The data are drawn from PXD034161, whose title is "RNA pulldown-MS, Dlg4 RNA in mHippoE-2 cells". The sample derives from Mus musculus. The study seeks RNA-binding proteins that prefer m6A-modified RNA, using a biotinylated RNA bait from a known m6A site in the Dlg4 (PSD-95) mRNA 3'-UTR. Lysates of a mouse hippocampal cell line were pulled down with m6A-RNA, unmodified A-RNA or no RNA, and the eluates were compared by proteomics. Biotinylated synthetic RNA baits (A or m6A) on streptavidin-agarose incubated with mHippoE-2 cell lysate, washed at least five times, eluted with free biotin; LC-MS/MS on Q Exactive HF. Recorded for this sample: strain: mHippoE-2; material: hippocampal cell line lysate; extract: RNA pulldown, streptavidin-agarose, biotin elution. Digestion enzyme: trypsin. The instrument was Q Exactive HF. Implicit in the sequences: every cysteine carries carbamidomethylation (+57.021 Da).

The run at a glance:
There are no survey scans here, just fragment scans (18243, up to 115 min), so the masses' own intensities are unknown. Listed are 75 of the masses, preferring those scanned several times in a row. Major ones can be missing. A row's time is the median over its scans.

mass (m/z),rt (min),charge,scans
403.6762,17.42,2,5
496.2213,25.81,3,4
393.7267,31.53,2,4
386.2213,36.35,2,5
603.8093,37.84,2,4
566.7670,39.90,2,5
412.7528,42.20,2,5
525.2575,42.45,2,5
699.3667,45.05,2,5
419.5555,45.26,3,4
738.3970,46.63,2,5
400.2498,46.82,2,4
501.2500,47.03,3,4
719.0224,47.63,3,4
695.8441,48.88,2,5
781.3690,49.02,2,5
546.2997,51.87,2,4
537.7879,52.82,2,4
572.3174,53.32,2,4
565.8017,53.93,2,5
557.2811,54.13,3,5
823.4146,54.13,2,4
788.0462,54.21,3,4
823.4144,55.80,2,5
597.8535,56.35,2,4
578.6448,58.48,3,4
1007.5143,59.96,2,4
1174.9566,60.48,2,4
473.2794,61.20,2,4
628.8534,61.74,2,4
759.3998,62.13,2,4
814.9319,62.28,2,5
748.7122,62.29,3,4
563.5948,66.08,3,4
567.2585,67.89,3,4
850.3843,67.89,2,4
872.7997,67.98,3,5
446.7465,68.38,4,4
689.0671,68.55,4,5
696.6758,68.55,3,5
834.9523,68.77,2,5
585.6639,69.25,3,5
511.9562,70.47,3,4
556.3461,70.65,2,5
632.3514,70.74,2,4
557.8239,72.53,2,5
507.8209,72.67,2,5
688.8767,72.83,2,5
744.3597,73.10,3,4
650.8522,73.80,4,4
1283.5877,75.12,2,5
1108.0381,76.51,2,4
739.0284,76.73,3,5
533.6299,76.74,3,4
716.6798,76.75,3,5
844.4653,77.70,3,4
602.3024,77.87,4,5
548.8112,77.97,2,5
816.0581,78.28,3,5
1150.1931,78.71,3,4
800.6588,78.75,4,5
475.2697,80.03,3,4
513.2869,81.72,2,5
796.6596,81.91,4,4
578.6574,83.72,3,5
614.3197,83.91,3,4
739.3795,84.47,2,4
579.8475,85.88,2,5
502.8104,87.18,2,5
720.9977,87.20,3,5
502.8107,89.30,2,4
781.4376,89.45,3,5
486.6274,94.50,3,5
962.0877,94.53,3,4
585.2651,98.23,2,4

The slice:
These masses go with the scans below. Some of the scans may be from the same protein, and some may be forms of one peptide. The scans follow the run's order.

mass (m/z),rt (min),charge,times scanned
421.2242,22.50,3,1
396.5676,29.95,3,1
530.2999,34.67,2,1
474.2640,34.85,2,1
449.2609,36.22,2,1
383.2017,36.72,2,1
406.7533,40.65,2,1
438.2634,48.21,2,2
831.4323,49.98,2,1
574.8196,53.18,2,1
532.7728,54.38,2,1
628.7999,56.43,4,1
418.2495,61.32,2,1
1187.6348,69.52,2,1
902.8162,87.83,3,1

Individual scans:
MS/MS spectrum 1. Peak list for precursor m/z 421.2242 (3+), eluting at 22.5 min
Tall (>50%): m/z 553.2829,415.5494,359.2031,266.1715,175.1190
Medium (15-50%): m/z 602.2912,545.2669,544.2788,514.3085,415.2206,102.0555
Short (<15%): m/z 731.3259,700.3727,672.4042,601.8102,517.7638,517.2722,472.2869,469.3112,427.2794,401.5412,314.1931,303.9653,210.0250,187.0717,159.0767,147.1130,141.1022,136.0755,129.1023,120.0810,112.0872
Annotation: y1 = 175.1190, y4++ = 266.1715, y6++ = 359.2031, y9++ = 517.7638, y10++ = 553.2829, b5 = 545.2669, b6 = 602.2912, b7 = 731.3259, b10++ = 544.2788, y2-NH3 = 314.1931, y3-NH3 = 427.2794, y4-NH3 = 514.3085, y6-NH3 = 700.3727, a5 = 517.2722, prec-H2O+++ = 415.2206, prec-NH3+++ = 415.5494, int. EG-CO = 159.0767, int. EG = 187.0717, imm(E) = 102.0555, imm(R-NH3) = 112.0872
Candidate: RATSEGESLRR
Probability correct: 99%
Could also be: none
Protein: Striated muscle-specific serine/threonine-protein kinase (Speg, Q62407)

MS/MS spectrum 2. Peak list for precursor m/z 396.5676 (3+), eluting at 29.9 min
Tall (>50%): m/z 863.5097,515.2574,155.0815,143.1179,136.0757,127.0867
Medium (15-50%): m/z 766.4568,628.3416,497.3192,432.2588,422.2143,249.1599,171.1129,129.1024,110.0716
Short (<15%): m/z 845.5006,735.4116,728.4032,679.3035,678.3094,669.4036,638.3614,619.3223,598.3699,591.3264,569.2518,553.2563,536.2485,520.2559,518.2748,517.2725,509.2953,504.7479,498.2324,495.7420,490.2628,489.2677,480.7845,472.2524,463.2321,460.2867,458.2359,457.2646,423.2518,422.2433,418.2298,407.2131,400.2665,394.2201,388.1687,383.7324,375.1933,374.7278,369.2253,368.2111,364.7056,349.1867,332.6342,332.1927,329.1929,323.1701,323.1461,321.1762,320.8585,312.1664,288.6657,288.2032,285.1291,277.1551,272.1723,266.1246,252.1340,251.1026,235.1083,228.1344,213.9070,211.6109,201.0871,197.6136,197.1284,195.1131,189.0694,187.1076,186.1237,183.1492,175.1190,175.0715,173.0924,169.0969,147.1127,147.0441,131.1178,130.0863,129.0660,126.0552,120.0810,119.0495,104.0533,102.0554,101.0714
Annotation: y1 = 147.1127, y3 = 400.2665, y4 = 497.3192, y4++ = 249.1599, y5 = 598.3699, y6 = 669.4036, y7 = 766.4568, y7++ = 383.7324, y8 = 863.5097, y8++ = 432.2588, y9++ = 480.7845, y9+++ = 320.8585, y10++ = 509.2953, b2 = 171.1129, b3 = 228.1344, b5 = 422.2433, y1-H2O = 129.1024, y1-NH3 = 130.0863, y7-H2O++ = 374.7278, y8-H2O = 845.5006, y8-H2O++ = 423.2518, a2 = 143.1179, int. GPP = 252.1340, int. GPPP = 349.1867
Candidate: AVGPPPATPPRK
Probability correct: 99%
Could also be: none
Protein: Striated muscle-specific serine/threonine-protein kinase (Speg, Q62407)

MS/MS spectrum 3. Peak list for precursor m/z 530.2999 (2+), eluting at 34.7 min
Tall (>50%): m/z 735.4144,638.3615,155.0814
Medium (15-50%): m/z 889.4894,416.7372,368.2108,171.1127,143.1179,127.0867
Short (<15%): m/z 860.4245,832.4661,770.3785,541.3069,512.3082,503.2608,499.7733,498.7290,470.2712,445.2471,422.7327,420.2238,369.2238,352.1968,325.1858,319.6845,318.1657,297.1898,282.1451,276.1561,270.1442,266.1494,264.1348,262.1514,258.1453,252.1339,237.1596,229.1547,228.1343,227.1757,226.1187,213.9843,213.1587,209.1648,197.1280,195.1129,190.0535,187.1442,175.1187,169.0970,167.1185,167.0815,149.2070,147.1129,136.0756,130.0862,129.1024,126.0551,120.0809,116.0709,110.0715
Against scan 2, this peptide measures about 128.10 Da lighter. Shared peaks include that scan's b2 and b3. Moved by the same mass, divided by the ion's charge: scan 2's y4 to 369.2238 (y3 here), y5 to 470.2712 (y4 here), y6 to 541.3069 (y5 here), y7 to 638.3615 (y6 here), y7++ to 319.6845 (y6++ here).
Annotation: y1 = 175.1187, y3 = 369.2238, y4 = 470.2712, y5 = 541.3069, y6 = 638.3615, y6++ = 319.6845, y7 = 735.4144, y7++ = 368.2108, y8 = 832.4661, y8++ = 416.7372, y9 = 889.4894, y9++ = 445.2471, b2 = 171.1127, b3 = 228.1343, b4 = 325.1858, y3-NH3 = 352.1968, y5-H2O++ = 262.1514, a2 = 143.1179, a4 = 297.1898, int. GP-CO = 127.0867, int. GP = 155.0814, int. PP-CO = 167.1185, int. PA = 169.0970, int. PP = 195.1129, int. GPP = 252.1339, int. PPA = 266.1494, int. PAT = 270.1442
Candidate: AVGPPPATPPR
Probability correct: 99%
Could also be: none
Protein: Striated muscle-specific serine/threonine-protein kinase (Speg, Q62407)

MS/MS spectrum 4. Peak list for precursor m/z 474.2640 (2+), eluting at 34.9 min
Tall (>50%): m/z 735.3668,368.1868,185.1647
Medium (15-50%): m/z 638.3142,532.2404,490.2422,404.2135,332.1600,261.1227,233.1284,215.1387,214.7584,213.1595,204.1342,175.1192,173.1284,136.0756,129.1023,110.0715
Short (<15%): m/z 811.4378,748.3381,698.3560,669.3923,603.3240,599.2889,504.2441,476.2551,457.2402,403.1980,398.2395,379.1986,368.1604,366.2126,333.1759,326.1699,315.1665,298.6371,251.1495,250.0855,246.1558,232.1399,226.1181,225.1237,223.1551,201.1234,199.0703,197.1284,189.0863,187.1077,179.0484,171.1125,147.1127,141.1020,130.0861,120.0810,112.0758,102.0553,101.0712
Annotation: y1 = 147.1127, y2 = 204.1342, y3 = 333.1759, y4 = 404.2135, y6 = 638.3142, y7 = 735.3668, y7++ = 368.1868, b2 = 213.1595, y1-H2O = 129.1023, y1-NH3 = 130.0861, y2-NH3 = 187.1077, y3-H2O = 315.1665, y5-H2O = 457.2402, a2 = 185.1647, int. VP = 197.1284, int. PY-CO = 233.1284, int. PY = 261.1227, int. PYA = 332.1600, int. PYAA = 403.1980, int. PYAAE = 532.2404, imm(E) = 102.0553, imm(Y) = 136.0756
Candidate: IVPYAAEGK
Probability correct: 99%
Could also be: none
Protein: Striated muscle-specific serine/threonine-protein kinase (Speg, Q62407)

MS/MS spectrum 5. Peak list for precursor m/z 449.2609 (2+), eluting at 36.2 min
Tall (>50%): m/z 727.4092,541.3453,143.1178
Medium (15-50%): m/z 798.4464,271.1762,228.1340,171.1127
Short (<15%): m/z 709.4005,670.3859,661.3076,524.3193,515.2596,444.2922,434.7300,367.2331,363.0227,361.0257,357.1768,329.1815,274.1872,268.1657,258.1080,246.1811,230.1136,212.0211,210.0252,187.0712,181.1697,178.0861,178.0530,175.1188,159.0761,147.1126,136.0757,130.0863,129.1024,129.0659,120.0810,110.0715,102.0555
Annotation: y1 = 175.1188, y2 = 274.1872, y4 = 444.2922, y5 = 541.3453, y5++ = 271.1762, y6 = 670.3859, y7 = 727.4092, y8 = 798.4464, b2 = 171.1127, b3 = 228.1340, b4 = 357.1768, y5-NH3 = 524.3193, y7-H2O = 709.4005, a2 = 143.1178, a4 = 329.1815, int. AG = 129.0659, int. GE-CO = 159.0761, int. GE = 187.0712, int. AGE = 258.1080, int. PGL = 268.1657, int. PGLV = 367.2331, imm(E) = 102.0555
Candidate: VAGEPGLVR
Probability correct: 99%
Could also be: none
Protein: Striated muscle-specific serine/threonine-protein kinase (Speg, Q62407)

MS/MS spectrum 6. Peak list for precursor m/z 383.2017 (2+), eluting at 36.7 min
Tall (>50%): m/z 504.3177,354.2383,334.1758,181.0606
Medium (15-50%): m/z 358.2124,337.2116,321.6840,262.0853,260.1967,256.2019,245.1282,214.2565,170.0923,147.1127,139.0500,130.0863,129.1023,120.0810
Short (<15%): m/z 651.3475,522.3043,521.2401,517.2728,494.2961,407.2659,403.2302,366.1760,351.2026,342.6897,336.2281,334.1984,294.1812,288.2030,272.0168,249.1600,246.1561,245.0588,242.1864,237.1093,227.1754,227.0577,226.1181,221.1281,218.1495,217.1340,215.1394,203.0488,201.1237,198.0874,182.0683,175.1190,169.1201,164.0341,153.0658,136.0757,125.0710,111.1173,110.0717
Annotation: y1 = 147.1127, y4 = 504.3177, y5 = 651.3475, b3 = 262.0853, y1-H2O = 129.1023, y1-NH3 = 130.0863, b3-CH4SO = 198.0874, prec-CH4SO++ = 351.2026, int. LFP = 358.2124, imm(F) = 120.0810
Candidate: GGM(+15.99)LFPK
Probability correct: 30%
Could also be: anything else [70%]
Protein: Beta-glucuronidase (Gusb, P12265), if the peptide is right

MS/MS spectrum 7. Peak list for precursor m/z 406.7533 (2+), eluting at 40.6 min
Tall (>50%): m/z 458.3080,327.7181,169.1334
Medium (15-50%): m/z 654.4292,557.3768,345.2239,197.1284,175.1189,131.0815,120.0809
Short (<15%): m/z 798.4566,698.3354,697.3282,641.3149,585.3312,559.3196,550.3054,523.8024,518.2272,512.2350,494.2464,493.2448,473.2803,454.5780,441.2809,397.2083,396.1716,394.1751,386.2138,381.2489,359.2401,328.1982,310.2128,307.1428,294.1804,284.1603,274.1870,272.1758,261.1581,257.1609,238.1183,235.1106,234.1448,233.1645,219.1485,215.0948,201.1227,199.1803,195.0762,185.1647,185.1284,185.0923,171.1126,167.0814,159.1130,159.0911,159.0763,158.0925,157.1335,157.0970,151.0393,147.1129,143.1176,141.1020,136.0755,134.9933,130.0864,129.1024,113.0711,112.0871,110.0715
Annotation: y1 = 175.1189, y2 = 274.1870, y3 = 345.2239, y4 = 458.3080, y5 = 557.3768, y6 = 654.4292, y6++ = 327.7181, b2 = 159.0763, y1-NH3 = 158.0925, y2-NH3 = 257.1609, y3-NH3 = 328.1982, y4-NH3 = 441.2809, b3-H2O = 238.1183, a2 = 131.0815, int. AV-CO = 143.1176, int. SP-CO = 157.0970, int. LA-CO = 157.1335, int. SP-H2O = 167.0814, int. PV-CO = 169.1334, int. AV = 171.1126, int. SP = 185.0923, int. LA = 185.1284, int. PV = 197.1284, int. SPV = 284.1603, int. PVL = 310.2128, int. PVLA = 381.2489, imm(R-NH3) = 112.0871
Candidate: ASPVLAVR
Probability correct: 99%
Could also be: none
Protein: Striated muscle-specific serine/threonine-protein kinase (Speg, Q62407)

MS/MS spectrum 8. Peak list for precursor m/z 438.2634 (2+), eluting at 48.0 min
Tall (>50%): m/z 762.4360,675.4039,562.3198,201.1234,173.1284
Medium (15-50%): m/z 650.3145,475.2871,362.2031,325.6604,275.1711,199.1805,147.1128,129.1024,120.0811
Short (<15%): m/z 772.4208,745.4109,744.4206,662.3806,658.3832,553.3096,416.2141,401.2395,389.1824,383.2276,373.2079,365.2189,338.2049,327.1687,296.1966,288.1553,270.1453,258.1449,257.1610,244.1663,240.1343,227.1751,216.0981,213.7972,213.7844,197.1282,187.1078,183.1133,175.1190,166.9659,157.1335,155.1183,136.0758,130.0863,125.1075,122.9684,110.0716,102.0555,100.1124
Annotation: y1 = 147.1128, y2 = 275.1711, y3 = 362.2031, y4 = 475.2871, y5 = 562.3198, y6 = 675.4039, y6++ = 338.2049, y7 = 762.4360, b2 = 201.1234, b4 = 401.2395, y1-H2O = 129.1024, y1-NH3 = 130.0863, y2-H2O = 257.1610, y2-NH3 = 258.1449, y6-NH3 = 658.3832, y7-H2O = 744.4206, y7-NH3 = 745.4109, y7-NH3++ = 373.2079, b2-H2O = 183.1133, b3-H2O = 296.1966, b4-H2O = 383.2276, a2 = 173.1284, int. SQ = 216.0981, int. SLS-H2O = 270.1453, int. SLS = 288.1553, int. SLSQ = 416.2141
Candidate: LSLSLSQK
Probability correct: 99%
Could also be: none
Protein: Striated muscle-specific serine/threonine-protein kinase (Speg, Q62407)

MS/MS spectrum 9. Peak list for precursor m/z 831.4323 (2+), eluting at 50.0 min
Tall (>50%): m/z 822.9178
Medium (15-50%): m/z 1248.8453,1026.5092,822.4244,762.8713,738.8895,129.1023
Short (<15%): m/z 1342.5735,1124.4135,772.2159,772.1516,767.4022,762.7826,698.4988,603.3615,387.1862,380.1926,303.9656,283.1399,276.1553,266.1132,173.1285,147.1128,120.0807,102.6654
Annotation: y1 = 147.1128, y2 = 276.1553, y8 = 1026.5092, y12++ = 738.8895, y13++ = 767.4022, b3 = 283.1399, b4 = 380.1926, y1-H2O = 129.1023, y3-H2O = 387.1862, b3-NH3 = 266.1132, prec-H2O++ = 822.4244, prec-NH3++ = 822.9178, imm(F) = 120.0807
Candidate: QGPPQKPYTFLEEK
Probability correct: 99%
Could also be: none
Protein: Striated muscle-specific serine/threonine-protein kinase (Speg, Q62407)

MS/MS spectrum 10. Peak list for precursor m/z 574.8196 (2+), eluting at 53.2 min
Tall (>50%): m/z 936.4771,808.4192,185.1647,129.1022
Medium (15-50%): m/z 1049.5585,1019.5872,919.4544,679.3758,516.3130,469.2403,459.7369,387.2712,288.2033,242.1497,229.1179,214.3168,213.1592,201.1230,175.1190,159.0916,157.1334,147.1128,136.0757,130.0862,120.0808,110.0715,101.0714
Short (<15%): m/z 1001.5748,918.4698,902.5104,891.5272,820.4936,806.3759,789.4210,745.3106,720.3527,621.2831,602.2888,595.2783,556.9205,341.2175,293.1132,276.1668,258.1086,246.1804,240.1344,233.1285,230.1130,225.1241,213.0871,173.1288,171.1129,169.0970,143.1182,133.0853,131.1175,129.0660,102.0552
Annotation: y1 = 175.1190, y2 = 288.2033, y3 = 387.2712, y4 = 516.3130, y5 = 679.3758, y6 = 808.4192, y7 = 936.4771, y8 = 1049.5585, b2 = 213.1592, b3 = 341.2175, y7-H2O = 918.4698, y7-NH3 = 919.4544, y7-H2O++ = 459.7369, a2 = 185.1647, int. EV-CO = 201.1230, int. EV = 229.1179, int. QE-CO = 230.1130, int. LQ = 242.1497, int. QE = 258.1086, int. EY = 293.1132, imm(Q) = 101.0714, imm(E) = 102.0552, imm(Y) = 136.0757
Candidate: VLQEYEVLR
Probability correct: 99%
Could also be: none
Protein: Striated muscle-specific serine/threonine-protein kinase (Speg, Q62407)

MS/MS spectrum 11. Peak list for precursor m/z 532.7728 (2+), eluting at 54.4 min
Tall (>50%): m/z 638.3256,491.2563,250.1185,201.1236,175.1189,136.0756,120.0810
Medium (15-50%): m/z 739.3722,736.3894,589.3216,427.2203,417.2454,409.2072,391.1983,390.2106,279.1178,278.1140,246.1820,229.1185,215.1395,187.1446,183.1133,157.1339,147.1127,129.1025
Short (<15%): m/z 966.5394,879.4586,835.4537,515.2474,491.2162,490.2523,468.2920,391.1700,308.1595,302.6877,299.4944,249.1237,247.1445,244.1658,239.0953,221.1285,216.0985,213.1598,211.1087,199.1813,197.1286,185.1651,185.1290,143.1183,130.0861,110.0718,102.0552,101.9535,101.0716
Annotation: y1 = 175.1189, y3 = 390.2106, y4 = 491.2563, y5 = 638.3256, y6 = 739.3722, b4 = 427.2203, b3-H2O = 308.1595, b4-H2O = 409.2072, imm(Q) = 101.0716, imm(F) = 120.0810
Candidate: (-17.03)-QTLTFTTNR
Probability correct: 99%
Could also be: none
Protein: Striated muscle-specific serine/threonine-protein kinase (Speg, Q62407)

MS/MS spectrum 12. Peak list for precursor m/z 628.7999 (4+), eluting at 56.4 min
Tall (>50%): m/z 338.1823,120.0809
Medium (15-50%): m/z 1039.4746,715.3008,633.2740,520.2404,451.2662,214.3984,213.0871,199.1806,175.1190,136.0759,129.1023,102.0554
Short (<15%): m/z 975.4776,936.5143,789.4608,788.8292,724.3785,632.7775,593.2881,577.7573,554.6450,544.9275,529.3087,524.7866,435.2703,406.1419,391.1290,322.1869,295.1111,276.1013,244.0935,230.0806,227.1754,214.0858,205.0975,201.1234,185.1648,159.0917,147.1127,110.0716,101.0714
Annotation: y1 = 147.1127, y8 = 1039.4746, y8++ = 520.2404, y9++ = 577.7573, y11++ = 715.3008, y12++ = 788.8292, b2 = 227.1754, b4 = 435.2703, b9 = 936.5143, y1-H2O = 129.1023, y8-CH4SO = 975.4776, y10-H2O++ = 632.7775, y10-NH3++ = 633.2740, b8-H2O = 789.4608, a2 = 199.1806, int. DP = 213.0871, int. QD = 244.0935, int. M(+15.99)Q = 276.1013, int. FM(+15.99) = 295.1111, int. LAH = 322.1869, int. M(+15.99)QD = 391.1290, imm(Q) = 101.0714, imm(E) = 102.0554, imm(H) = 110.0716, imm(F) = 120.0809
Candidate: ILAHLTGTEFM(+15.99)QDPDEEFM(+15.99)KK
Probability correct: 90%
Could also be: none
Protein: PDZ and LIM domain protein 7 (Pdlim7, Q3TJD7)

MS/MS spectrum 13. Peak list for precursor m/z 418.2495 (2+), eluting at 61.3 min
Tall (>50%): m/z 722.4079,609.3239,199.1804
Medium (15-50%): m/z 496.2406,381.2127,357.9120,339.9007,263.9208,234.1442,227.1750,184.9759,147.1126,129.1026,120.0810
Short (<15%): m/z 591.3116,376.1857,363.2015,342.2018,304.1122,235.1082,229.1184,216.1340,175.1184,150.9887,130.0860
Annotation: y1 = 147.1126, y2 = 234.1442, y3 = 381.2127, y4 = 496.2406, y5 = 609.3239, y6 = 722.4079, b2 = 227.1750, y1-H2O = 129.1026, y1-NH3 = 130.0860, y2-H2O = 216.1340, y3-H2O = 363.2015, y5-H2O = 591.3116, a2 = 199.1804, int. LD = 229.1184, int. FS = 235.1082, int. LLD = 342.2018, int. LDF = 376.1857, imm(F) = 120.0810
Candidate: ILLDFSK
Probability correct: 99%
Could also be: none
Protein: Glucocorticoid receptor (Nr3c1, P06537)

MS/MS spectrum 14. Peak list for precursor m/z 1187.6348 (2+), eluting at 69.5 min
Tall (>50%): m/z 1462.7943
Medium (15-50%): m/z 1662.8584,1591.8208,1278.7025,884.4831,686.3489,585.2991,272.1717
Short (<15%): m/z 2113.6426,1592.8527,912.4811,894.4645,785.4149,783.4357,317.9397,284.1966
Annotation: y2 = 272.1717, y5 = 585.2991, y6 = 686.3489, y7 = 785.4149, y8 = 884.4831, y12 = 1278.7025, y14 = 1462.7943, y15 = 1591.8208, y16 = 1662.8584, b3 = 284.1966, b8 = 783.4357, b9 = 912.4811, b9-H2O = 894.4645
Candidate: GLLATQQAEPSPPSIVVTPSEPR
Probability correct: 90%
Could also be: none
Protein: Striated muscle-specific serine/threonine-protein kinase (Speg, Q62407)

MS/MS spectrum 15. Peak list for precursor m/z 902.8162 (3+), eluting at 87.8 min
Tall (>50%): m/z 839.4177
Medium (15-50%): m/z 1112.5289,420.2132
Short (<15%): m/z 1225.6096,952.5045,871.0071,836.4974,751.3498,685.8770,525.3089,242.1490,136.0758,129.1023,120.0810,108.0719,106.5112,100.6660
Annotation: y8 = 839.4177, y8++ = 420.2132, y9 = 952.5045, y10 = 1112.5289, y11 = 1225.6096
Candidate: LKDQVLLEGEAATLLCLPAACPAPR
Probability correct: 60%
Could also be: anything else [40%]
Protein: Striated muscle-specific serine/threonine-protein kinase (Speg, Q62407), if the peptide is right

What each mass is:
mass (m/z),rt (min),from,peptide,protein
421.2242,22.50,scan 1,RATSEGESLRR,Speg
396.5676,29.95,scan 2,AVGPPPATPPRK,Speg
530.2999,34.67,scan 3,AVGPPPATPPR,Speg
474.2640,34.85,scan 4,IVPYAAEGK,Speg
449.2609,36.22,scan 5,VAGEPGLVR,Speg
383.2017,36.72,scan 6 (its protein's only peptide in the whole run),GGM(+15.99)LFPK (only a guess),"Gusb, if the peptide is right (rests on one peptide)"
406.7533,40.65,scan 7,ASPVLAVR,Speg
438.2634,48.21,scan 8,LSLSLSQK,Speg
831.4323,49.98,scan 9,QGPPQKPYTFLEEK,Speg
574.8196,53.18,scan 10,VLQEYEVLR,Speg
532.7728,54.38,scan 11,(-17.03)-QTLTFTTNR,Speg
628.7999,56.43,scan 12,ILAHLTGTEFM(+15.99)QDPDEEFM(+15.99)KK,Pdlim7
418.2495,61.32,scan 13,ILLDFSK,Nr3c1
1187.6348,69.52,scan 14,GLLATQQAEPSPPSIVVTPSEPR,Speg
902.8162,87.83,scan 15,LKDQVLLEGEAATLLCLPAACPAPR (uncertain),"Speg, if the peptide is right"

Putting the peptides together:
- Scans 1, 2, 3, 4, 5, 7, 8, 9, 10, 11 and 14: 11 peptides of Striated muscle-specific serine/threonine-protein kinase (Speg, Q62407). These scans cover residues 2402-2410, 2412-2419, 2450-2457, 2496-2506, 2840-2851, 2854-2876, 2954-2967, 2991-2999, 3002-3010 and 3224-3232 of its 3262 residues. Scan 15 may belong here too.